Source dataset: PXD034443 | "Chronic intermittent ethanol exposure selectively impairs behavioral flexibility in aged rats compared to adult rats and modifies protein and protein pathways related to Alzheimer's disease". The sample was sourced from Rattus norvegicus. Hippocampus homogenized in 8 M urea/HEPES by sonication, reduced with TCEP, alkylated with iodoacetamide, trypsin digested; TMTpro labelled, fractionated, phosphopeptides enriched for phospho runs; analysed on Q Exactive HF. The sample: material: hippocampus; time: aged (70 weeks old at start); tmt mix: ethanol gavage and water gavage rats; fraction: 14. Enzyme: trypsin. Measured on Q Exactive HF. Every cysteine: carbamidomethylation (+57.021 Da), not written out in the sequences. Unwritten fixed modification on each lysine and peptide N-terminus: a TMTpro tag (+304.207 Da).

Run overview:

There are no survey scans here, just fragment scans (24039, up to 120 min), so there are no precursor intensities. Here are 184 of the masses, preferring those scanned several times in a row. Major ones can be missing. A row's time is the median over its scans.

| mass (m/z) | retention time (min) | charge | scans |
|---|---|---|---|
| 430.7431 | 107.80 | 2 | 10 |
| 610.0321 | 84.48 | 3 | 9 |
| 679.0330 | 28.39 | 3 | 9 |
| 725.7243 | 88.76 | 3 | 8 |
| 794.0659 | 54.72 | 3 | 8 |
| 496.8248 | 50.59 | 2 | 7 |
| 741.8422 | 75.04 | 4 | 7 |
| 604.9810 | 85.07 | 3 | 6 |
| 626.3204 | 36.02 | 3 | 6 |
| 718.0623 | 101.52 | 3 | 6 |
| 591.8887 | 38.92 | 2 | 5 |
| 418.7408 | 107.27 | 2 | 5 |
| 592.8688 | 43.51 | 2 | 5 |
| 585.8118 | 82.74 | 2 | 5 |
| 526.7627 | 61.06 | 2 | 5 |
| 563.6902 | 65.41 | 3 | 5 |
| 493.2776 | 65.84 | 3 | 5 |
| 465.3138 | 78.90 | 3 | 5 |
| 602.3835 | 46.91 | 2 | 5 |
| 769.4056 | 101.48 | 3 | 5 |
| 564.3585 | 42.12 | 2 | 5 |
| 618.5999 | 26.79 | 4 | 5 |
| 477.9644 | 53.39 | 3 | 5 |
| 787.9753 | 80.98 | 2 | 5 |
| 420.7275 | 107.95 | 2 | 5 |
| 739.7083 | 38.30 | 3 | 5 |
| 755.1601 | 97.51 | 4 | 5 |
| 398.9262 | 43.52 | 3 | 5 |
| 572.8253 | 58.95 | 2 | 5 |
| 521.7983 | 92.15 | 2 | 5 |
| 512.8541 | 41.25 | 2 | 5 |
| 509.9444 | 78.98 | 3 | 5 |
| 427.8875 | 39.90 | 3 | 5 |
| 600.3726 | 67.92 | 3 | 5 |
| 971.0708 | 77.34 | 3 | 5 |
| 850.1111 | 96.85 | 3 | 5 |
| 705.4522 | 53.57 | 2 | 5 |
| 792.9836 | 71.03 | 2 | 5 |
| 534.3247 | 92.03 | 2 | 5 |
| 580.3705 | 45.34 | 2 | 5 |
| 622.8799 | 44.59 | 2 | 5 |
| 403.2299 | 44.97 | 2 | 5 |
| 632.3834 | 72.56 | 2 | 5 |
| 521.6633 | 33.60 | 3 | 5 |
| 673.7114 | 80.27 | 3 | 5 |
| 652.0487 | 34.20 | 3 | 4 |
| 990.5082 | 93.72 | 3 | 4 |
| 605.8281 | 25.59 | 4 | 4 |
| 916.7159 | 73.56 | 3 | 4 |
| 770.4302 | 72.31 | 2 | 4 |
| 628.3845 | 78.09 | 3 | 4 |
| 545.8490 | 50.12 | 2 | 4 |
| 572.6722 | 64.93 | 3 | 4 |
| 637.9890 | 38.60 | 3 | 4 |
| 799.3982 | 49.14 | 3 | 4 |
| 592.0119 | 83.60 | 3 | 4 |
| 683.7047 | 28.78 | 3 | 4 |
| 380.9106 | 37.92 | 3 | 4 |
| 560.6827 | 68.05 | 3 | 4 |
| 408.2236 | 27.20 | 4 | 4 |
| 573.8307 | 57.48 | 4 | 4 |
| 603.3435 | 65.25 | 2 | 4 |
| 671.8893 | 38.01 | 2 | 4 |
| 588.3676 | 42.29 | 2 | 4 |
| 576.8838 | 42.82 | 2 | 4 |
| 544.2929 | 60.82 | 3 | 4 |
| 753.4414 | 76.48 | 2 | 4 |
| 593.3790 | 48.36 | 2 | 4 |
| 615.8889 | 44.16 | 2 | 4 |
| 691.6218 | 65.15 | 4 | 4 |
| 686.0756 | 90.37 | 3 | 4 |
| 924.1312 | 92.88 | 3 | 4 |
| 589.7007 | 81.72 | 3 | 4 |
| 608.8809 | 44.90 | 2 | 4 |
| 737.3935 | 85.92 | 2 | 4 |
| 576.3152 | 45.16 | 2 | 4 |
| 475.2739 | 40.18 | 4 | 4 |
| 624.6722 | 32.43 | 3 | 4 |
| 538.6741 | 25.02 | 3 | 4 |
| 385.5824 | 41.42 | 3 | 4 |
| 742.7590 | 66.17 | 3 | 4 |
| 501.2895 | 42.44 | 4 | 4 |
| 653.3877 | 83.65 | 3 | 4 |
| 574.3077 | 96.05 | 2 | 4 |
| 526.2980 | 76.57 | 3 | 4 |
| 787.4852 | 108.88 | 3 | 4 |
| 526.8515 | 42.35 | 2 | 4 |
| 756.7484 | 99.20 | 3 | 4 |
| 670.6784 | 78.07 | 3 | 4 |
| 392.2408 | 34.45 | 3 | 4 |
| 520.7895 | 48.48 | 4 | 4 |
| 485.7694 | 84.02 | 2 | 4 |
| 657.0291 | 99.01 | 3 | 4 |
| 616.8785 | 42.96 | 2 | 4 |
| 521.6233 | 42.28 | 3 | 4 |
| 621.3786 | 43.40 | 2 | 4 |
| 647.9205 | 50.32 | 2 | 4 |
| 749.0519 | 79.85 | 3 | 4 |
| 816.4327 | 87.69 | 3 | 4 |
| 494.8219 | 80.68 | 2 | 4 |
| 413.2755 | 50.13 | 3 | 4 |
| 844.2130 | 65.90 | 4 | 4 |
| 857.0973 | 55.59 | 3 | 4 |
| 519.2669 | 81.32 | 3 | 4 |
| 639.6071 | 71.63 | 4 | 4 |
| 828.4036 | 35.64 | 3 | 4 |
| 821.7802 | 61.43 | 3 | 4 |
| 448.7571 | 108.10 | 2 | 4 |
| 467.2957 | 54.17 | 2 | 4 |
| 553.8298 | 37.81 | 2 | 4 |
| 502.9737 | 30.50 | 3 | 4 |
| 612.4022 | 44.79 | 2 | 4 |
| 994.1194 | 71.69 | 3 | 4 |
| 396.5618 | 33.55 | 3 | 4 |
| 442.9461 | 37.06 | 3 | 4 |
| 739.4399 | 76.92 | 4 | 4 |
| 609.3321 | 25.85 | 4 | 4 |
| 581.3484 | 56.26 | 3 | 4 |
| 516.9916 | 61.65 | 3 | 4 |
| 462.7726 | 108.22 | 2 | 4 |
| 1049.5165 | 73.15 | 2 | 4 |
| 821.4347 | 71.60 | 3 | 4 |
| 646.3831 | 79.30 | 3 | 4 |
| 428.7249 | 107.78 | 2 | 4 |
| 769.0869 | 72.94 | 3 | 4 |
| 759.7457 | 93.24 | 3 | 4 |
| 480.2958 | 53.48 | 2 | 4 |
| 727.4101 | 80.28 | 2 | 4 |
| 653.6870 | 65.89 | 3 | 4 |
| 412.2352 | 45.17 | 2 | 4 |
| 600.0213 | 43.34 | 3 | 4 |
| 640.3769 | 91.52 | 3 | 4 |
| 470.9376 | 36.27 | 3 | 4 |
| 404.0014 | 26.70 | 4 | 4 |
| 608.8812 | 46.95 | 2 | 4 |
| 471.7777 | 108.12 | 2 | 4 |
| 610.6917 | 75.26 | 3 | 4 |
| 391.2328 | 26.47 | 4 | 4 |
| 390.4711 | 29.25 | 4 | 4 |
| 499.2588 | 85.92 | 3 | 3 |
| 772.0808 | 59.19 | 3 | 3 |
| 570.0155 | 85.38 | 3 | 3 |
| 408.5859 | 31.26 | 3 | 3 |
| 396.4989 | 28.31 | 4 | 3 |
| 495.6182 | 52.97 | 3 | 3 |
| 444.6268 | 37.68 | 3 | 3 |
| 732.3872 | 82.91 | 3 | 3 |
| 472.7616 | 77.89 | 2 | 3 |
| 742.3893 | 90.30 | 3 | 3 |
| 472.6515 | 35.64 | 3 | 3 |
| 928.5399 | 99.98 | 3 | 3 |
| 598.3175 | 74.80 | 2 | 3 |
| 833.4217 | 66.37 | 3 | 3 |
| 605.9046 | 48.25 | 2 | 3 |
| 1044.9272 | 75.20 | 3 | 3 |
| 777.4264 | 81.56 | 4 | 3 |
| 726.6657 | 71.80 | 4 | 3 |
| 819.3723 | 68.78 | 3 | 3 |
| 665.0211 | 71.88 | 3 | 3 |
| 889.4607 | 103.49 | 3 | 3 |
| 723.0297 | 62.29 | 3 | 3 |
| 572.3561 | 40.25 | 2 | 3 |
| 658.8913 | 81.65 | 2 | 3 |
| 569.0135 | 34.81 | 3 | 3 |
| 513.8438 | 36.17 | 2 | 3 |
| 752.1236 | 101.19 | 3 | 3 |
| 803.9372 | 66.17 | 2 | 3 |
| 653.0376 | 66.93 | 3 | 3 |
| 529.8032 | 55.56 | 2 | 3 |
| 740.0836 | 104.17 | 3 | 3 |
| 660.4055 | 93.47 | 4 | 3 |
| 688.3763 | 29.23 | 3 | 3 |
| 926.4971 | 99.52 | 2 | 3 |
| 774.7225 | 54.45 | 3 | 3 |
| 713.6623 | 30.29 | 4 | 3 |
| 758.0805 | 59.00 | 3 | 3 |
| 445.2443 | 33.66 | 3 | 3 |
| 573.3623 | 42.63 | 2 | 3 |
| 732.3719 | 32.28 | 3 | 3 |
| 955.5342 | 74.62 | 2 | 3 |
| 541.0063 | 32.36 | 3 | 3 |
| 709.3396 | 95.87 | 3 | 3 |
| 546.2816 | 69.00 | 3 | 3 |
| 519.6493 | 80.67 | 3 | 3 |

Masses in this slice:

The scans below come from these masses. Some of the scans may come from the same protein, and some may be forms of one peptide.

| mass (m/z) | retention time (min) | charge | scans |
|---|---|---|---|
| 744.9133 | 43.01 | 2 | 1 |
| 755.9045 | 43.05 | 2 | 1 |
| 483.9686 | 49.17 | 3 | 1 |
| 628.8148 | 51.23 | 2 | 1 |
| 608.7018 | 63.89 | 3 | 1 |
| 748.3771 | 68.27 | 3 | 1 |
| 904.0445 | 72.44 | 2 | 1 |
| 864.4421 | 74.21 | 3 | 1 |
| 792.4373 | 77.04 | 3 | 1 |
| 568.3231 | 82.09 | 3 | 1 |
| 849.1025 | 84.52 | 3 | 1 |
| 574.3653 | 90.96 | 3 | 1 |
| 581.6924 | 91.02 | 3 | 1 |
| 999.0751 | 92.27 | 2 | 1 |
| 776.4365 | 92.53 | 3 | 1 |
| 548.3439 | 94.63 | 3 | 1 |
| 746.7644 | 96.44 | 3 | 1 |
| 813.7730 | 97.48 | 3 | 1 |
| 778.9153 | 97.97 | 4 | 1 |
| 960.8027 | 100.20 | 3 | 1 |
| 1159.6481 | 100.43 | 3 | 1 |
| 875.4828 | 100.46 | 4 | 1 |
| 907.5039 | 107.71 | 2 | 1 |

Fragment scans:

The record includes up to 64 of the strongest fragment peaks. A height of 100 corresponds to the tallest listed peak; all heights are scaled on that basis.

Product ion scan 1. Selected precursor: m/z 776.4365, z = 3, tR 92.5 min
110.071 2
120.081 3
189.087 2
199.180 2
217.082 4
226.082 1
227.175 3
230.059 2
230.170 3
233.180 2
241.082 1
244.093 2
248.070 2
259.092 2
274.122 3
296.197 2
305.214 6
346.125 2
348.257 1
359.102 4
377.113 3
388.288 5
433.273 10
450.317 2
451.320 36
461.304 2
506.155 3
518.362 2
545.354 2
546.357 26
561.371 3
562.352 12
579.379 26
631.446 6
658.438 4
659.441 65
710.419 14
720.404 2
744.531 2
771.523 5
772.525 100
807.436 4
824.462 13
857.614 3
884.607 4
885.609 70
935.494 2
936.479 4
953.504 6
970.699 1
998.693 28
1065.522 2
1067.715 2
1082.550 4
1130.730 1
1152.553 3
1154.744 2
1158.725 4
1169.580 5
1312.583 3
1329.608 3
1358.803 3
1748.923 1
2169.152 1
Best candidate: QLILLLCSEENMQK [99%]
From: Leucine-rich PPR motif-containing protein, mitochondrial (Lrpprc, Q5SGE0)
Annotated peaks: 189.087 is internal SE-CO, 199.180 is internal LI-CO, 217.082 is internal SE, 226.082 is internal EN-H2O, 227.175 is internal LI, 230.059 is internal CS-H2O, 241.082 is internal EE-H2O, 244.093 is internal EN, 248.070 is internal CS, 259.092 is internal EE, 274.122 is internal LC, 305.214 is cleaved tag, 346.125 is internal SEE, 359.102 is internal CSE-H2O, 377.113 is internal CSE, 433.273 is b1, 451.320 is y1, 506.155 is internal CSEE, 518.362 is a2, 546.357 is b2, 561.371 is y2-H2O, 562.352 is y2-NH3, 579.379 is y2, 631.446 is a3, 659.441 is b3, 710.419 is y3, 744.531 is a4, 772.525 is b4, 807.436 is y4-NH3, 824.462 is y4, 857.614 is a5, 885.609 is b5, 935.494 is y5-H2O, 936.479 is y5-NH3, 953.504 is y5, 970.699 is a6, 998.693 is b6, 1065.522 is y6-NH3, 1082.550 is y6, 1130.730 is a7, 1152.553 is y7-NH3, 1158.725 is b7, 1169.580 is y7, 1312.583 is y8-NH3, 1329.608 is y8, 1748.923 is b12

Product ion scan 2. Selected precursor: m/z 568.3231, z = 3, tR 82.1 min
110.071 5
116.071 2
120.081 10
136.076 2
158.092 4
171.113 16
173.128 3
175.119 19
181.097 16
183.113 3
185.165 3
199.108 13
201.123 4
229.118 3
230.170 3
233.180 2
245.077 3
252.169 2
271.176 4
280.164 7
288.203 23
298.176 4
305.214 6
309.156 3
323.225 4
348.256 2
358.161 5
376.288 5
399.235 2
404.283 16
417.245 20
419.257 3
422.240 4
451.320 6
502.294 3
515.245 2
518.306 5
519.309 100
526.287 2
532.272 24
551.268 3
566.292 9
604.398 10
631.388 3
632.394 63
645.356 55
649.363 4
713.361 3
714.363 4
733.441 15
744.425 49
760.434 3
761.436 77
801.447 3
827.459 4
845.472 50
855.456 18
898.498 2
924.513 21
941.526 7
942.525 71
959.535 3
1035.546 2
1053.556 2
Best candidate: VDLEPTVIDEIR [99%]
From: Tubulin alpha-4A chain (Tuba4a, Q5XIF6)
Annotated peaks: 158.092 is y1-NH3, 171.113 is internal PT-CO, 173.128 is internal TV-CO, 175.119 is y1, 181.097 is internal PT-H2O, 183.113 is internal TV-H2O, 199.108 is internal PT, 201.123 is internal TV, 229.118 is internal DL, 245.077 is internal DE, 271.176 is y2-NH3, 280.164 is internal PTV-H2O, 288.203 is y2, 298.176 is internal PTV, 305.214 is cleaved tag, 358.161 is internal DLE, 376.288 is a1, 399.235 is y3-H2O, 404.283 is b1, 417.245 is y3, 515.245 is y4-NH3, 519.309 is b2, 526.287 is internal PTVID, 532.272 is y4, 604.398 is a3, 632.394 is b3, 645.356 is y5, 733.441 is a4, 744.425 is y6, 761.436 is b4, 827.459 is y7-H2O, 845.472 is y7, 924.513 is y8-H2O, 941.526 is b6-H2O, 942.525 is y8, 959.535 is b6, 1053.556 is y9-H2O

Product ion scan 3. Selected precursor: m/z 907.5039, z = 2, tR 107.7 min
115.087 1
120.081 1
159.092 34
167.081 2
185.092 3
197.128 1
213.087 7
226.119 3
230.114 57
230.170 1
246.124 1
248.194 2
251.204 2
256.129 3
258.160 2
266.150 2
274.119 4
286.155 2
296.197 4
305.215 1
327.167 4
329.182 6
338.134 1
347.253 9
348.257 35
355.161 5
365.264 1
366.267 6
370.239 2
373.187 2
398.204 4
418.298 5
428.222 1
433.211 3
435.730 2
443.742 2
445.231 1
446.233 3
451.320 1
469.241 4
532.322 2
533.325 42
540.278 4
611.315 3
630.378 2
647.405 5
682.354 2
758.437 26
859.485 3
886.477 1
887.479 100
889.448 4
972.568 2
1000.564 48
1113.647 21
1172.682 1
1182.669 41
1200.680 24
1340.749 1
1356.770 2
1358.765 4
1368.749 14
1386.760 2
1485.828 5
Best candidate: LDPQELLSWVVPN [99%]
From: Reticulocalbin-2 (Rcn2, Q62703)
Annotated peaks: 159.092 is imm W, 197.128 is internal VP, 213.087 is y2-NH3, 226.119 is internal PQ, 230.114 is y2, 246.124 is internal SW-CO, 258.160 is internal WV-CO, 274.119 is internal SW, 286.155 is internal WV, 296.197 is internal VVP, 305.215 is cleaved tag, 329.182 is y3, 355.161 is internal PQE, 373.187 is internal SWV, 418.298 is b1, 533.325 is b2, 630.378 is b3, 758.437 is b4, 859.485 is a5, 887.479 is b5, 972.568 is a6, 1000.564 is b6, 1113.647 is b7, 1172.682 is a8, 1182.669 is b8-H2O, 1200.680 is b8, 1358.765 is a9, 1368.749 is b9-H2O, 1386.760 is b9, 1485.828 is b10

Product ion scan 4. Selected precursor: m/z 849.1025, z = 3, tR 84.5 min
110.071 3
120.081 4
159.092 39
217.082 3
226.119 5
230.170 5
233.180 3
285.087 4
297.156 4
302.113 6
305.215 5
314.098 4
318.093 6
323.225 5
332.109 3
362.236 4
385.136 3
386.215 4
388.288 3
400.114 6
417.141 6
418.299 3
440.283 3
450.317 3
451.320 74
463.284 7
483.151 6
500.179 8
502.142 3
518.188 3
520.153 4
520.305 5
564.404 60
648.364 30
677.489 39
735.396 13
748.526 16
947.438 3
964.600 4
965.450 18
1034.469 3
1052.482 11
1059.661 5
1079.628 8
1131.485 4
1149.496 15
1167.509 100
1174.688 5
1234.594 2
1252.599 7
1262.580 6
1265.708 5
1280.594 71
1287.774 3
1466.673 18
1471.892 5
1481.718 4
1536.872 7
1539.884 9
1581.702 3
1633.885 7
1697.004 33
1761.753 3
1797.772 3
Best candidate: GTGQSDDSDIWDDTALIK [99%]
From: Survival motor neuron protein (Smn1, O35876)
Annotated peaks: 159.092 is imm W, 217.082 is internal DT, 302.113 is internal WD, 305.215 is cleaved tag, 314.098 is internal DDT-H2O, 318.093 is internal SDD, 332.109 is internal DDT, 362.236 is b1, 417.141 is internal WDD, 451.320 is y1, 463.284 is b2, 518.188 is internal WDDT, 520.305 is b3, 564.404 is y2, 648.364 is b4, 677.489 is y3, 735.396 is b5, 748.526 is y4, 947.438 is b7-H2O, 964.600 is y6, 965.450 is b7, 1034.469 is b8-H2O, 1052.482 is b8, 1079.628 is y7, 1149.496 is b9-H2O, 1167.509 is b9, 1252.599 is a10, 1262.580 is b10-H2O, 1265.708 is y8, 1280.594 is b10, 1466.673 is b11, 1581.702 is b12, 1797.772 is b14

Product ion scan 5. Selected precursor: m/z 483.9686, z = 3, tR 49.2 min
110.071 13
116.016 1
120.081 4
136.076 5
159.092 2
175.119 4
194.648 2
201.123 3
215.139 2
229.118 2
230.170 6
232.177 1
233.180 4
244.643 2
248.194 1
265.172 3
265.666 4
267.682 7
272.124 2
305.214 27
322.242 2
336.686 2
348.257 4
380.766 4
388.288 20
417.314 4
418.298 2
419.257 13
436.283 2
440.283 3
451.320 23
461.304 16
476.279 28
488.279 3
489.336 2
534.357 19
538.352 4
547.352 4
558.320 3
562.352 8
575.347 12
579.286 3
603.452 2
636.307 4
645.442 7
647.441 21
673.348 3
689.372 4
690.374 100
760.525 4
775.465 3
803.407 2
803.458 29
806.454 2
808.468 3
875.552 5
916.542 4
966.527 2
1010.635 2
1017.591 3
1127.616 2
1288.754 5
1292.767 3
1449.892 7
Best candidate: NGVDVLPK [55%]; or NGVDLVPK [40%]
Two adjacent residues could be the other way round.
From: Ral GTPase-activating protein subunit alpha-2 (Ralgapa2, P86411), if the peptide is right
Annotated peaks, assuming the first: 272.124 is internal GVD, 305.214 is cleaved tag, 380.766 is y4++, 419.257 is b1, 451.320 is y1, 476.279 is b2, 547.352 is a3, 558.320 is b3-NH3, 575.347 is b3, 673.348 is b4-NH3, 690.374 is b4, 760.525 is y4, 875.552 is y5, 1449.892 is p

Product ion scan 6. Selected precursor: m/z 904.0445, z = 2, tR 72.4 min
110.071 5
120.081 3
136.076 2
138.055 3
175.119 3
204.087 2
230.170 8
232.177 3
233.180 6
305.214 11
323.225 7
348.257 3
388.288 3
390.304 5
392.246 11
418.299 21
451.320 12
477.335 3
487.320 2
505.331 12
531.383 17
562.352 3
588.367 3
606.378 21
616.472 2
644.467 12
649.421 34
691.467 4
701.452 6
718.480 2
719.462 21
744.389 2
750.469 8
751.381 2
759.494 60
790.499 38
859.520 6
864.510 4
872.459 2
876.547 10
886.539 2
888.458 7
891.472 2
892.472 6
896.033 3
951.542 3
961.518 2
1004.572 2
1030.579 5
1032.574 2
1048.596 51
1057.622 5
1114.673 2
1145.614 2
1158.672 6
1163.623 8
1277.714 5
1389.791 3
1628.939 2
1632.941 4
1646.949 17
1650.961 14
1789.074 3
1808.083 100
Best candidate: LLLDPSNTPTK [99%]
From: Ragulator complex protein LAMTOR1 (Lamtor1, Q6P791)
Annotated peaks: 305.214 is cleaved tag, 390.304 is a1, 418.299 is b1, 451.320 is y1, 531.383 is b2, 616.472 is a3, 644.467 is b3, 649.421 is y3, 750.469 is y4, 759.494 is b4, 864.510 is y5, 951.542 is y6, 1030.579 is y7-H2O, 1048.596 is y7, 1057.622 is b7, 1145.614 is y8-H2O, 1158.672 is b8, 1163.623 is y8, 1389.791 is y10

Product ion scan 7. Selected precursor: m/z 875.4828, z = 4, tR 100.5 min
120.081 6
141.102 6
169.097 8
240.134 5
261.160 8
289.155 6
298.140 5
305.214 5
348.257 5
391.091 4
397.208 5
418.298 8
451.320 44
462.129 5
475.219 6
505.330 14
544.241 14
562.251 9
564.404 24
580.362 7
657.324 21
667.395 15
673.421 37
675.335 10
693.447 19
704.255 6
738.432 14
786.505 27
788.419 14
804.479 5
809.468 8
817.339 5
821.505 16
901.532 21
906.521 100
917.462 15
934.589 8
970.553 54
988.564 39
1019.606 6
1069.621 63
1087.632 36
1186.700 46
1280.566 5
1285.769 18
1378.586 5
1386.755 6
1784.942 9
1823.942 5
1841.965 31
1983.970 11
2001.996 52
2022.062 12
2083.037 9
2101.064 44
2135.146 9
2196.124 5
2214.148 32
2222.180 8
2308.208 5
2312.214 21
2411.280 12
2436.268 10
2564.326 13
Best candidate: unknown

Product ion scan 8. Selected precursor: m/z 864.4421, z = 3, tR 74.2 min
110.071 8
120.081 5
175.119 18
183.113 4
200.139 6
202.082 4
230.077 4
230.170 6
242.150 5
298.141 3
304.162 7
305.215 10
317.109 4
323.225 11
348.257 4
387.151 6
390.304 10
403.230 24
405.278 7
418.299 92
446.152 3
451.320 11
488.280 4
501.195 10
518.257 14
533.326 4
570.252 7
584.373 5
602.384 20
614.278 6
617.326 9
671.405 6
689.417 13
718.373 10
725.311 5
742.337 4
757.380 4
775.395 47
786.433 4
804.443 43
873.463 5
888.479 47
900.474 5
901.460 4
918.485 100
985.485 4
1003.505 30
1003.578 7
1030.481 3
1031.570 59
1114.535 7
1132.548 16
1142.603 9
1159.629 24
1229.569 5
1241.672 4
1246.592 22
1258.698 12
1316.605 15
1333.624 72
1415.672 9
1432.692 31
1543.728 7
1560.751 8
Best candidate: LPSSDNLQVSNEDLGTVDVER [99%]
From: Muscarinic acetylcholine receptor M3 (Chrm3, P08483)
Annotated peaks: 175.119 is y1, 202.082 is internal SN, 230.077 is internal DN, 242.150 is internal LQ, 304.162 is y2, 305.215 is cleaved tag, 317.109 is internal SDN, 387.151 is internal PSSD, 390.304 is a1, 403.230 is y3, 418.299 is b1, 446.152 is internal SNED, 501.195 is internal PSSDN, 518.257 is y4, 584.373 is b3-H2O, 602.384 is b3, 614.278 is internal PSSDNL, 617.326 is y5, 671.405 is b4-H2O, 689.417 is b4, 718.373 is y6, 757.380 is y7-H2O, 775.395 is y7, 786.433 is b5-H2O, 804.443 is b5, 888.479 is y8, 900.474 is b6-H2O, 901.460 is b6-NH3, 918.485 is b6, 1003.505 is y9, 1003.578 is a7, 1030.481 is y19-NH3++, 1031.570 is b7, 1114.535 is y10-H2O, 1132.548 is y10, 1142.603 is b8-NH3, 1159.629 is b8, 1229.569 is y11-NH3, 1241.672 is b9-NH3, 1246.592 is y11, 1258.698 is b9, 1316.605 is y12-NH3, 1333.624 is y12, 1415.672 is y13-NH3, 1432.692 is y13, 1543.728 is y14-NH3, 1560.751 is y14

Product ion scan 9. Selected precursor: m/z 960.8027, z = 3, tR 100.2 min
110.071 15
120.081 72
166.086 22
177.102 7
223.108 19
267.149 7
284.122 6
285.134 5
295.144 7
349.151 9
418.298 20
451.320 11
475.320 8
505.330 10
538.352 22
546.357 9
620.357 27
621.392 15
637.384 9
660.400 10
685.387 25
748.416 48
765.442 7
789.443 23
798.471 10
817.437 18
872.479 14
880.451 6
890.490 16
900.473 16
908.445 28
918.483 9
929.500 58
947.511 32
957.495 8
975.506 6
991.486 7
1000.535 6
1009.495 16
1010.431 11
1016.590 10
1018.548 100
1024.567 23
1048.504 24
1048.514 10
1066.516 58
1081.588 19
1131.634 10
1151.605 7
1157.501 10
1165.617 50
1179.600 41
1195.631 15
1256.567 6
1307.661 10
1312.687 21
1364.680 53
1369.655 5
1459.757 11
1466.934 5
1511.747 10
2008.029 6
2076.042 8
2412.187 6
Best candidate: LSDQCTGLQGFLVFHSFGGGTGSGF [99%]
From: Tubulin alpha-4A chain (Tuba4a, Q5XIF6)
Annotated peaks: 110.071 is imm H, 120.081 is imm F, 166.086 is y1, 223.108 is y2, 285.134 is internal FH, 349.151 is y4-H2O, 418.298 is b1, 505.330 is b2, 620.357 is b3, 748.416 is b4, 880.451 is a5, 908.445 is b5, 991.486 is b6-H2O, 1009.495 is b6, 1010.431 is y11, 1048.504 is b7-H2O, 1066.516 is b7, 1151.605 is a8, 1157.501 is y12, 1179.600 is b8, 1256.567 is y13, 1307.661 is b9, 1364.680 is b10, 1369.655 is y14, 1511.747 is b11, 2008.029 is b15

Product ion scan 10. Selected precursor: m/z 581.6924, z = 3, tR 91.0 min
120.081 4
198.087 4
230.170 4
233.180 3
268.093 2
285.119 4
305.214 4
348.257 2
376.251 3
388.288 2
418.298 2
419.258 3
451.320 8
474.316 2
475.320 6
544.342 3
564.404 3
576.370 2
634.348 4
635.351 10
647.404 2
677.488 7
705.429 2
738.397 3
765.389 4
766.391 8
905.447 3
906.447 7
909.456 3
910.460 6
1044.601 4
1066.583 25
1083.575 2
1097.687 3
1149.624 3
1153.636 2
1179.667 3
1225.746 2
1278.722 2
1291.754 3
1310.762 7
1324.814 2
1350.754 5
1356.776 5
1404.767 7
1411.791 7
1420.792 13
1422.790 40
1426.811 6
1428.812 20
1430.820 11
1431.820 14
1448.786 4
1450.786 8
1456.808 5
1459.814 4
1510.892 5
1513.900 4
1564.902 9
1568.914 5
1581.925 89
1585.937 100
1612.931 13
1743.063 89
Best candidate: NVQGIIDILK + a sodium ion in place of a proton (+21.982 Da) (site open) [40%]
From: Leucine-rich PPR motif-containing protein, mitochondrial (Lrpprc, Q5SGE0), if the peptide is right
Annotated peaks: 305.214 is cleaved tag, 419.258 is b1, 451.320 is y1, 564.404 is y2, 677.488 is y3, 1066.583 is b7, 1097.687 is y7, 1179.667 is b8, 1225.746 is y8, 1324.814 is y9, 1743.063 is p

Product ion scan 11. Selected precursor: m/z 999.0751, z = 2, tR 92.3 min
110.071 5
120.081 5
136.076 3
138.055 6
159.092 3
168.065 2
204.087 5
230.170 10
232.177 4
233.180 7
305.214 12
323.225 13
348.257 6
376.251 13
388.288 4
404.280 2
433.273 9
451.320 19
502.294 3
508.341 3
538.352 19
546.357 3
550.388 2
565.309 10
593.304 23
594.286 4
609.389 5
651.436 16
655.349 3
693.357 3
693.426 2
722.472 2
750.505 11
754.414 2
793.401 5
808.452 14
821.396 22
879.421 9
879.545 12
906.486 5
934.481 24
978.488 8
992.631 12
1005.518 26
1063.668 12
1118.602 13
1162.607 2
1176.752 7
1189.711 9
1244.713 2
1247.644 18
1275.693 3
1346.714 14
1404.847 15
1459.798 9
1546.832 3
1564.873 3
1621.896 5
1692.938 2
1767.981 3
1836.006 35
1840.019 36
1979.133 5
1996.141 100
Best candidate: AGCPMLALEVLSK [99%]
From: DmX-like protein 1 (Dmxl1, A0A8I5ZU67)
Annotated peaks: 305.214 is cleaved tag, 348.257 is a1, 376.251 is b1, 433.273 is b2, 451.320 is y1, 538.352 is y2, 565.309 is a3, 593.304 is b3, 651.436 is y3, 655.349 is internal PMLALE, 750.505 is y4, 793.401 is a5, 821.396 is b5, 879.545 is y5, 906.486 is a6, 934.481 is b6, 992.631 is y6, 1005.518 is b7, 1063.668 is y7, 1118.602 is b8, 1176.752 is y8, 1247.644 is b9, 1346.714 is b10, 1404.847 is y10, 1459.798 is b11, 1546.832 is b12, 1564.873 is y11, 1621.896 is y12

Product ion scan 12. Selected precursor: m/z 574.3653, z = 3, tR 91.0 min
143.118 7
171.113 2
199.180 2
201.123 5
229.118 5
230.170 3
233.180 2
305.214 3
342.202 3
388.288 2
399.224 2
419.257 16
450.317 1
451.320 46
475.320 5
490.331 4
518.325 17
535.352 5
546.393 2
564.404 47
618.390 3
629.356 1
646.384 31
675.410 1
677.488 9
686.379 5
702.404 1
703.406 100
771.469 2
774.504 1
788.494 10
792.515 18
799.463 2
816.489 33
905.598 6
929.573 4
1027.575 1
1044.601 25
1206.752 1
Best candidate: NVQGIIDILK [99%]
From: Leucine-rich PPR motif-containing protein, mitochondrial (Lrpprc, Q5SGE0)
Annotated peaks: 143.118 is internal GI-CO, 171.113 is internal GI, 201.123 is internal ID-CO, 229.118 is internal ID, 305.214 is cleaved tag, 342.202 is internal IID, 399.224 is internal GIID, 419.257 is b1, 451.320 is y1, 490.331 is a2, 518.325 is b2, 546.393 is y2-H2O, 564.404 is y2, 618.390 is a3, 629.356 is b3-NH3, 646.384 is b3, 675.410 is a4, 677.488 is y3, 686.379 is b4-NH3, 703.406 is b4, 774.504 is y4-H2O, 788.494 is a5, 792.515 is y4, 799.463 is b5-NH3, 816.489 is b5, 905.598 is y5, 929.573 is b6, 1027.575 is b7-NH3, 1044.601 is b7

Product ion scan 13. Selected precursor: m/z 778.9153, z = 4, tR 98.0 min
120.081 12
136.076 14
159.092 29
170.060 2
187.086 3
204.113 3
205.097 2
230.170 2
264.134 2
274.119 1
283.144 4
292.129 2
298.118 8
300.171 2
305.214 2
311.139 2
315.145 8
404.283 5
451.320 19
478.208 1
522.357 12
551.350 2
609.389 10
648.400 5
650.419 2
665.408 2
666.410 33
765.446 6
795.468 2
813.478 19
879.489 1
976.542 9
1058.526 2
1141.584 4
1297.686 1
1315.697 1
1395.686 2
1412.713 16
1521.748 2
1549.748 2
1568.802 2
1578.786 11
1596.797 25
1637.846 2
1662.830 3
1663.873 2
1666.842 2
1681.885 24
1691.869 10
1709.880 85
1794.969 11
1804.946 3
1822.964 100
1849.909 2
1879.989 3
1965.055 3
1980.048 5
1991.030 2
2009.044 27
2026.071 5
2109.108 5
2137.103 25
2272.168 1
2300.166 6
Best candidate: VFVDNFDRDPSLIWQYFGSAK [99%]
From: Voltage-dependent calcium channel subunit alpha-2/delta-3 (Cacna2d3, Q8CFG5)
Annotated peaks: 120.081 is imm F, 136.076 is imm Y, 159.092 is imm W, 205.097 is internal FG, 264.134 is internal QY-CO, 283.144 is internal YF-CO, 292.129 is internal QY, 300.171 is internal IW, 305.214 is cleaved tag, 311.139 is internal YF, 315.145 is internal WQ, 404.283 is b1, 451.320 is y1, 478.208 is internal WQY, 522.357 is y2, 551.350 is b2, 609.389 is y3, 648.400 is y4-H2O, 650.419 is b3, 666.410 is y4, 765.446 is b4, 795.468 is y5-H2O, 813.478 is y5, 879.489 is b5, 976.542 is y6, 1141.584 is b7, 1297.686 is b8, 1395.686 is b9-NH3, 1412.713 is b9, 1568.802 is a11, 1578.786 is b11-H2O, 1596.797 is b11, 1681.885 is a12, 1691.869 is b12-H2O, 1709.880 is b12, 1794.969 is a13, 1804.946 is b13-H2O, 1822.964 is b13, 1991.030 is b14-H2O, 2009.044 is b14, 2109.108 is a15, 2137.103 is b15, 2272.168 is a16, 2300.166 is b16

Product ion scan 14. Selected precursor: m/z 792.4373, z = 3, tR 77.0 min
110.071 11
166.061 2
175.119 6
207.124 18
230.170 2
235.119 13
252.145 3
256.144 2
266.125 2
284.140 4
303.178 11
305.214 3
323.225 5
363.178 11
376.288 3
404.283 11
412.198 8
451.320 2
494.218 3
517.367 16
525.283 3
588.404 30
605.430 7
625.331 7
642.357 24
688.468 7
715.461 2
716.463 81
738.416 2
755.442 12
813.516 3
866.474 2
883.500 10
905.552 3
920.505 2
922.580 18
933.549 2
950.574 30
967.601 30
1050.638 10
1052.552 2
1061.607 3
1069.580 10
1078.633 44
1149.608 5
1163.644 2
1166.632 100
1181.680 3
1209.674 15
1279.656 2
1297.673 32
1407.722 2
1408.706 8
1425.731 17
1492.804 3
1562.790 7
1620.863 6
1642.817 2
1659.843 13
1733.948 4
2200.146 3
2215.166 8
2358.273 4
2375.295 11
Best candidate: VLAQPHQMPWQLPLEQR [99%]
From: RIMS-binding protein 2 (Rimbp2, Q9JIR1)
Annotated peaks: 110.071 is imm H, 175.119 is y1, 207.124 is internal PH-CO, 235.119 is internal PH, 256.144 is internal PW-CO, 266.125 is internal HQ, 284.140 is internal PW, 303.178 is y2, 305.214 is cleaved tag, 363.178 is internal QPH, 376.288 is a1, 404.283 is b1, 412.198 is internal PWQ, 494.218 is internal PHQM, 517.367 is b2, 525.283 is internal PWQL, 588.404 is b3, 625.331 is y5-NH3, 642.357 is y5, 688.468 is a4, 716.463 is b4, 738.416 is y6-NH3, 755.442 is y6, 813.516 is b5, 866.474 is y7-NH3, 883.500 is y7, 922.580 is a6, 933.549 is b6-NH3, 950.574 is b6, 1050.638 is a7, 1052.552 is y8-NH3, 1061.607 is b7-NH3, 1069.580 is y8, 1078.633 is b7, 1149.608 is y9-NH3, 1166.632 is y9, 1181.680 is a8, 1209.674 is b8, 1279.656 is y10-H2O, 1297.673 is y10, 1407.722 is y11-H2O, 1408.706 is y11-NH3, 1425.731 is y11, 1492.804 is b10, 1562.790 is y12, 1620.863 is b11, 1642.817 is y13-NH3, 1659.843 is y13, 1733.948 is b12, 2375.295 is p

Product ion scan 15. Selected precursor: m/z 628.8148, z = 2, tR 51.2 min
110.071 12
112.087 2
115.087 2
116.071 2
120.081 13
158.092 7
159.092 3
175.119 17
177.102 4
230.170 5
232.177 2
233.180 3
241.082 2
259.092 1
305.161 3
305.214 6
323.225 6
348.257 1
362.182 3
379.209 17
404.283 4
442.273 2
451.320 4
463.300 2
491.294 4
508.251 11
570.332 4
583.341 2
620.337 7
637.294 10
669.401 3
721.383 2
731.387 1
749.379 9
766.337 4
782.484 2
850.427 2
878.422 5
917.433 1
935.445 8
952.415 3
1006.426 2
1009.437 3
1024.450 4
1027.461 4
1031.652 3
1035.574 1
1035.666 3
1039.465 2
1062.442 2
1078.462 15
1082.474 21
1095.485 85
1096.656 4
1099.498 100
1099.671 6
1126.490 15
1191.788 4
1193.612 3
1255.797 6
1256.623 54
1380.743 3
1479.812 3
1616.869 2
Best candidate: WEEEGFR [99%]
From: UDP-N-acetylhexosamine pyrophosphorylase-like protein 1 (Uap1l1, B5DEH4)
Annotated peaks: 112.087 is imm R-NH3, 120.081 is imm F, 158.092 is y1-NH3, 159.092 is imm W, 175.119 is y1, 305.161 is y2-NH3, 305.214 is cleaved tag, 362.182 is y3-NH3, 379.209 is y3, 463.300 is a1, 491.294 is b1, 508.251 is y4, 620.337 is b2, 637.294 is y5, 721.383 is a3, 749.379 is b3, 766.337 is y6, 850.427 is a4, 878.422 is b4, 917.433 is b5-H2O, 935.445 is b5, 1256.623 is p

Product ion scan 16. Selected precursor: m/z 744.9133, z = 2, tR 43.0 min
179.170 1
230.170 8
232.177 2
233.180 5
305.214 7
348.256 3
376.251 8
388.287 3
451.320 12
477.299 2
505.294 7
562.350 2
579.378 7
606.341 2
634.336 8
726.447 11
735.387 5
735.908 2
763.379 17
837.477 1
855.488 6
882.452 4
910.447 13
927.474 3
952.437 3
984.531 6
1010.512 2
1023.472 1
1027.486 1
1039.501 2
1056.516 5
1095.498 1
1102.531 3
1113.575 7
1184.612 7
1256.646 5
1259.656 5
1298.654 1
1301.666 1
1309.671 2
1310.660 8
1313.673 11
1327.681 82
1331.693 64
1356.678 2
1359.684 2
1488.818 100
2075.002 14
Best candidate: AEEEFQK [99%]
From: Amphiphysin (Amph, O08838) (or a close relative)
Annotated peaks: 305.214 is cleaved tag, 348.256 is a1, 376.251 is b1, 451.320 is y1, 477.299 is a2, 505.294 is b2, 562.350 is y2-NH3, 579.378 is y2, 606.341 is a3, 634.336 is b3, 726.447 is y3, 735.387 is a4, 735.908 is p-H2O++, 763.379 is b4, 837.477 is y4-H2O, 855.488 is y4, 882.452 is a5, 910.447 is b5, 984.531 is y5, 1113.575 is y6, 1488.818 is p

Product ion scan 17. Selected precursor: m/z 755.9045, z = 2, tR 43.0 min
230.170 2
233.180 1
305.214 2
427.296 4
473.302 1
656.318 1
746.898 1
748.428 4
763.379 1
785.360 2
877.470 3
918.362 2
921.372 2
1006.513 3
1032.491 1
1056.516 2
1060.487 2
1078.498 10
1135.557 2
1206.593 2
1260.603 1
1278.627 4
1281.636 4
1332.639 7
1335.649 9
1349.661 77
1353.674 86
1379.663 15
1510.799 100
Best candidate: AEEEFQK plus a sodium ion in place of a proton (+21.982 Da), site not determined [40%]
From: Amphiphysin (Amph, O08838) (or a close relative), if the peptide is right
Annotated peaks: 305.214 is cleaved tag, 746.898 is p-H2O++, 785.360 is b4, 877.470 is y4, 1006.513 is y5, 1032.491 is a6, 1060.487 is b6, 1135.557 is y6, 1510.799 is p

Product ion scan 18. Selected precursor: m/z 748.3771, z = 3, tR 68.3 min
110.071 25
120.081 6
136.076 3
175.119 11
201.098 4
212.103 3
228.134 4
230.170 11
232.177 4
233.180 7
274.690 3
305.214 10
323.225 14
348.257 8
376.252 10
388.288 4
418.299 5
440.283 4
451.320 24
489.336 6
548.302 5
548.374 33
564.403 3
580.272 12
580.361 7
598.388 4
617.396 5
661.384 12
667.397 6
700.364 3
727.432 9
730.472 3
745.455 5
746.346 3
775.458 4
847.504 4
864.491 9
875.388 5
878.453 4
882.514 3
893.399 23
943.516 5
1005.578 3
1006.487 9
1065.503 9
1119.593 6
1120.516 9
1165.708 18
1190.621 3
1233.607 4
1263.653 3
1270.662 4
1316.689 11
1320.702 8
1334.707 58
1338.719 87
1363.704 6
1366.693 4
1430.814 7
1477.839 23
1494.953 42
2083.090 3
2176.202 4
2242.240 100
Best candidate: CDPSEINISDEMPK [99%]
From: Electroneutral sodium bicarbonate exchanger 1 (Slc4a8, Q6RVG2)
Annotated peaks: 274.690 is y2++, 305.214 is cleaved tag, 451.320 is y1, 548.374 is y2, 580.272 is b2, 746.346 is b4-H2O, 875.388 is b5-H2O, 893.399 is b5, 1006.487 is b6, 1120.516 is b7, 1233.607 is b8

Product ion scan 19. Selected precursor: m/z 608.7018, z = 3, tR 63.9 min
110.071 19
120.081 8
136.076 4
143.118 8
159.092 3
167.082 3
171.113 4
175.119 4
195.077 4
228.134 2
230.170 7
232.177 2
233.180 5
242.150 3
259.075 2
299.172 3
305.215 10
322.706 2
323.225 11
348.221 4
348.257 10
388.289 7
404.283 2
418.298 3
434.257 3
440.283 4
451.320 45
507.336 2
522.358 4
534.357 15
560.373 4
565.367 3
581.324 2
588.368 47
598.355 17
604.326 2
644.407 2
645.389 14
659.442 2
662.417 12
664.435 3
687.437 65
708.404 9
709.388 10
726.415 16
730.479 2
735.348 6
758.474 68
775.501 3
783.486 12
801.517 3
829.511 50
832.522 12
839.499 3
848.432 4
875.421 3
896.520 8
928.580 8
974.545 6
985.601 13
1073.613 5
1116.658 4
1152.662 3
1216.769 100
Best candidate: SPVVAAVGIQM(+15.99)K [99%]
From: Voltage-dependent calcium channel subunit alpha-2/delta-3 (Cacna2d3, Q8CFG5)
Annotated peaks: 143.118 is internal VA-CO, 171.113 is internal VA, 228.134 is internal AVG, 242.150 is internal IQ, 299.172 is internal GIQ, 305.215 is cleaved tag, 451.320 is y1, 534.357 is y2-CH4SO, 560.373 is a3, 581.324 is y2-NH3, 588.368 is b3, 598.355 is y2, 659.442 is a4, 662.417 is y3-CH4SO, 687.437 is b4, 708.404 is y3-H2O, 709.388 is y3-NH3, 726.415 is y3, 730.479 is a5, 758.474 is b5, 775.501 is y4-CH4SO, 801.517 is a6, 829.511 is b6, 832.522 is y5-CH4SO, 839.499 is y4, 896.520 is y5, 928.580 is b7, 985.601 is b8

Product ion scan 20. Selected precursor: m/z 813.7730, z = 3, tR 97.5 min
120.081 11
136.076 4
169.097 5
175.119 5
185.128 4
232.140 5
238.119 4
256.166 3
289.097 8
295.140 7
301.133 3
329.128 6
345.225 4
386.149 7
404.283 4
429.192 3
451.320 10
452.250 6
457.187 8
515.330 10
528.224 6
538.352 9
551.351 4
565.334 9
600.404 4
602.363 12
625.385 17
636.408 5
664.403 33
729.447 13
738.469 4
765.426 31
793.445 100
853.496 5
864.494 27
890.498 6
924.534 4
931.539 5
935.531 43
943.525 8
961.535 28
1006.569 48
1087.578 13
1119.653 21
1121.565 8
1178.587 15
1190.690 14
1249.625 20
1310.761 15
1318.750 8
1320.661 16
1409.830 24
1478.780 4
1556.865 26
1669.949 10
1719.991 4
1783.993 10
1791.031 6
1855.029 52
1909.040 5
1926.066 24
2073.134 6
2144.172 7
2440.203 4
Best candidate: M(+15.99)LVEPACGAALAAVYSGILGR [99%]
From: Serine dehydratase-like (Sdsl, A0A6N3IN21)
Annotated peaks: 136.076 is imm Y, 169.097 is internal PA, 175.119 is y1, 185.128 is internal AL, 232.140 is y2, 256.166 is internal AAL, 289.097 is internal ACG, 329.128 is internal PAC, 345.225 is y3, 386.149 is internal PACG, 452.250 is b1, 457.187 is internal PACGA, 515.330 is y5, 528.224 is internal PACGAA, 565.334 is b2, 600.404 is b3-CH4SO, 602.363 is y6, 636.408 is a3, 664.403 is b3, 729.447 is b4-CH4SO, 765.426 is y7, 793.445 is b4, 864.494 is y8, 890.498 is b5, 935.531 is y9, 943.525 is b6-H2O, 961.535 is b6, 1006.569 is y10, 1119.653 is y11, 1121.565 is b7, 1178.587 is b8, 1190.690 is y12, 1249.625 is b9, 1318.750 is y14, 1320.661 is b10, 1478.780 is y15, 2144.172 is b19-CH4SO

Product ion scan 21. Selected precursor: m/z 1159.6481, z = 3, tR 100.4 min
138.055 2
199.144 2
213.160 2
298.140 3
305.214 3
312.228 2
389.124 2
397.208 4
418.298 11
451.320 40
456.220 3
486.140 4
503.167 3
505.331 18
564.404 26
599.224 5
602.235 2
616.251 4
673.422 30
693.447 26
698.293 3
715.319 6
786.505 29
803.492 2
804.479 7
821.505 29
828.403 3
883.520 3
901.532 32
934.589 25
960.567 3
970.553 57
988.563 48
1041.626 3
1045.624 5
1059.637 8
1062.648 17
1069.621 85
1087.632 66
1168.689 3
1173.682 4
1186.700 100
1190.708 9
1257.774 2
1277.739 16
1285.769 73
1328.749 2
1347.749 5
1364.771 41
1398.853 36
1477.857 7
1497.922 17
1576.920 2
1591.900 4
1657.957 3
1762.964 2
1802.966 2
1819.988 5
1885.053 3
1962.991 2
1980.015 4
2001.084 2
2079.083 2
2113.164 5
Best candidate: LSPALDSVVVIVCGGNNISSQQLQELK [99%]
From: Serine dehydratase-like (Sdsl, A0A6N3IN21)
Annotated peaks: 199.144 is internal VV, 213.160 is internal VI, 305.214 is cleaved tag, 312.228 is internal VVI, 389.124 is internal CGGN, 397.208 is internal PALD, 418.298 is b1, 451.320 is y1, 505.331 is b2, 564.404 is y2, 673.422 is b4, 693.447 is y3, 786.505 is b5, 803.492 is y4-H2O, 804.479 is y4-NH3, 821.505 is y4, 883.520 is b6-H2O, 901.532 is b6, 934.589 is y5, 960.567 is a7, 970.553 is b7-H2O, 988.563 is b7, 1045.624 is y6-NH3, 1059.637 is a8, 1062.648 is y6, 1069.621 is b8-H2O, 1087.632 is b8, 1168.689 is b9-H2O, 1173.682 is y7-NH3, 1186.700 is b9, 1190.708 is y7, 1257.774 is a10, 1277.739 is y8, 1285.769 is b10, 1347.749 is y9-NH3, 1364.771 is y9, 1398.853 is b11, 1477.857 is y10, 1497.922 is b12, 1591.900 is y11, 1657.957 is b13, 1762.964 is y13, 1802.966 is y14-NH3, 1819.988 is y14, 1962.991 is y15-NH3, 1980.015 is y15, 2079.083 is y16, 2113.164 is b18

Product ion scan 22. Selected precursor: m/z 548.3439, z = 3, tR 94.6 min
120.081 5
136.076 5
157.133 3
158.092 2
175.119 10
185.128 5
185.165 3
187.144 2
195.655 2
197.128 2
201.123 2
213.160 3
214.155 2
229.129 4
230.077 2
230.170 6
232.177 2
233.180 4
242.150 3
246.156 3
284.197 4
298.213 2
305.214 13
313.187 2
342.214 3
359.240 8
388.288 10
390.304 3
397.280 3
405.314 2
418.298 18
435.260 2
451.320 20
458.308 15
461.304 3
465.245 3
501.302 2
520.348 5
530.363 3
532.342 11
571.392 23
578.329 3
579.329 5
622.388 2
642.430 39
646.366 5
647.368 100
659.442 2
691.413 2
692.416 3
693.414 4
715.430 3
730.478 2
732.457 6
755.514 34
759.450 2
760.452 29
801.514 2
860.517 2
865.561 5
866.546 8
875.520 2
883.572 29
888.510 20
Best candidate: LNDIQLALVIAR [99%]
From: DmX-like protein 1 (Dmxl1, A0A8I5ZU67)
Annotated peaks: 157.133 is internal LA-CO, 158.092 is y1-NH3, 175.119 is y1, 185.128 is internal LA, 185.165 is internal LV-CO, 213.160 is internal LV, 214.155 is internal IQ-CO, 229.129 is y2-NH3, 230.077 is internal ND, 242.150 is internal IQ, 246.156 is y2, 284.197 is internal ALV, 298.213 is internal LAL, 305.214 is cleaved tag, 313.187 is internal QLA, 342.214 is y3-NH3, 359.240 is y3, 390.304 is a1, 397.280 is internal LALV, 418.298 is b1, 458.308 is y4, 532.342 is b2, 571.392 is y5, 642.430 is y6, 647.368 is b3, 732.457 is a4, 755.514 is y7, 760.452 is b4, 860.517 is a5, 866.546 is y8-NH3, 883.572 is y8, 888.510 is b5

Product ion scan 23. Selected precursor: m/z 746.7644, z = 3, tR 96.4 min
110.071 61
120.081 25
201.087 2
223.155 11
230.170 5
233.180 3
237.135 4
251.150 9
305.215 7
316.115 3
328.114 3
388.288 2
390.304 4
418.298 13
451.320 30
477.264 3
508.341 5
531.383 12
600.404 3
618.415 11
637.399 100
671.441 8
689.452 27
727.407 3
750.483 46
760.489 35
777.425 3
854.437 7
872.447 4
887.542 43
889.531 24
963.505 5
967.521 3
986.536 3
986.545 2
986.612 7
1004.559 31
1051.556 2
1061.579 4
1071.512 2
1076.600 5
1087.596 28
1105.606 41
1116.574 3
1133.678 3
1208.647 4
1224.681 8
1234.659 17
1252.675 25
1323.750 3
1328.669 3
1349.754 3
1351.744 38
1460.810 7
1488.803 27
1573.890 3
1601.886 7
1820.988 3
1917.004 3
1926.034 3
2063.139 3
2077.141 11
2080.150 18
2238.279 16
Best candidate: LLSAAEDTFVHIWK [99%]
From: WD repeat domain 54 (Wdr54, D3ZX63)
Annotated peaks: 110.071 is imm H, 120.081 is imm F, 201.087 is internal AE, 223.155 is internal HI-CO, 237.135 is internal VH, 251.150 is internal HI, 305.215 is cleaved tag, 316.115 is internal AED, 390.304 is a1, 418.298 is b1, 451.320 is y1, 531.383 is b2, 600.404 is b3-H2O, 618.415 is b3, 637.399 is y2, 671.441 is b4-H2O, 689.452 is b4, 750.483 is y3, 760.489 is b5, 887.542 is y4, 889.531 is b6, 986.545 is b7-H2O, 986.612 is y5, 1004.559 is b7, 1087.596 is b8-H2O, 1105.606 is b8, 1133.678 is y6, 1224.681 is a9, 1234.659 is b9-H2O, 1252.675 is b9, 1323.750 is a10, 1349.754 is y8, 1351.744 is b10, 1460.810 is a11, 1488.803 is b11, 1573.890 is a12, 1601.886 is b12, 1820.988 is y13, 2238.279 is p

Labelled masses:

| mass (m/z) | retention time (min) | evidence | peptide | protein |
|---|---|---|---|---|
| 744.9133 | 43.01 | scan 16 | AEEEFQK | Amph (or a close relative) |
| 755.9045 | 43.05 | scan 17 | AEEEFQK plus a sodium ion in place of a proton (+21.982 Da), site not determined (only a guess) | Amph (or a close relative), if the peptide is right |
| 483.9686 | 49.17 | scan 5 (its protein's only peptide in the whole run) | NGVDVLPK (uncertain) | Ralgapa2, if the peptide is right (rests on one peptide) |
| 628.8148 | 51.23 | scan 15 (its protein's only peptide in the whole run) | WEEEGFR | Uap1l1 (rests on one peptide) |
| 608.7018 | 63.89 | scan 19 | SPVVAAVGIQM(+15.99)K | Cacna2d3 |
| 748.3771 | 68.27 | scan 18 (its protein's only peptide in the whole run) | CDPSEINISDEMPK | Slc4a8 (rests on one peptide) |
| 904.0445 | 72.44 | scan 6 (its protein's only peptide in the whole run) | LLLDPSNTPTK | Lamtor1 (rests on one peptide) |
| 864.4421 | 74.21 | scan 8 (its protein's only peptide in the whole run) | LPSSDNLQVSNEDLGTVDVER | Chrm3 (rests on one peptide) |
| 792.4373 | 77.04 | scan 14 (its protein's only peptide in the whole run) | VLAQPHQMPWQLPLEQR | Rimbp2 (rests on one peptide) |
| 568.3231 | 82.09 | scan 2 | VDLEPTVIDEIR | Tuba4a |
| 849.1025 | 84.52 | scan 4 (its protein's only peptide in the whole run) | GTGQSDDSDIWDDTALIK | Smn1 (rests on one peptide) |
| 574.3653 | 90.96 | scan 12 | NVQGIIDILK | Lrpprc |
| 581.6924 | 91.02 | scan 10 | NVQGIIDILK + a sodium ion in place of a proton (+21.982 Da) (site open) (only a guess) | Lrpprc, if the peptide is right |
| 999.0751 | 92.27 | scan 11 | AGCPMLALEVLSK | Dmxl1 |
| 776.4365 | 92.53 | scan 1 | QLILLLCSEENMQK | Lrpprc |
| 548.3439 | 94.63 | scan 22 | LNDIQLALVIAR | Dmxl1 |
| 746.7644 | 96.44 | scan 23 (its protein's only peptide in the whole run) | LLSAAEDTFVHIWK | Wdr54 (rests on one peptide) |
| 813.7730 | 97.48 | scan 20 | M(+15.99)LVEPACGAALAAVYSGILGR | Sdsl |
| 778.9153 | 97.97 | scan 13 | VFVDNFDRDPSLIWQYFGSAK | Cacna2d3 |
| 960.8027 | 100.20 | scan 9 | LSDQCTGLQGFLVFHSFGGGTGSGF | Tuba4a |
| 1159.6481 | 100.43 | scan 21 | LSPALDSVVVIVCGGNNISSQQLQELK | Sdsl |
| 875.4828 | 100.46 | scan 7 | unknown | - |
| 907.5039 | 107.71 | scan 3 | LDPQELLSWVVPN | Rcn2 |

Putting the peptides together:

- Scans 1 and 12: 2 peptides of Leucine-rich PPR motif-containing protein, mitochondrial (Lrpprc, Q5SGE0). These scans cover residues 453-462 and 683-696 of its 1392 residues. Scan 10 may belong here too.
- Scans 2 and 9: 2 peptides of Tubulin alpha-4A chain (Tuba4a, Q5XIF6). These scans cover residues 68-79 and 125-149 of its 448 residues.
- Scans 11 and 22: 2 peptides of DmX-like protein 1 (Dmxl1, A0A8I5ZU67). These scans cover residues 1718-1729 and 1869-1881 of its 3064 residues.
- Scans 13 and 19: 2 peptides of Voltage-dependent calcium channel subunit alpha-2/delta-3 (Cacna2d3, Q8CFG5). These scans cover residues 198-218 and 806-817 of its 1085 residues.
- Scans 20 and 21: 2 peptides of Serine dehydratase-like (Sdsl, A0A6N3IN21). These scans cover residues 270-290 and 297-323 of its 329 residues.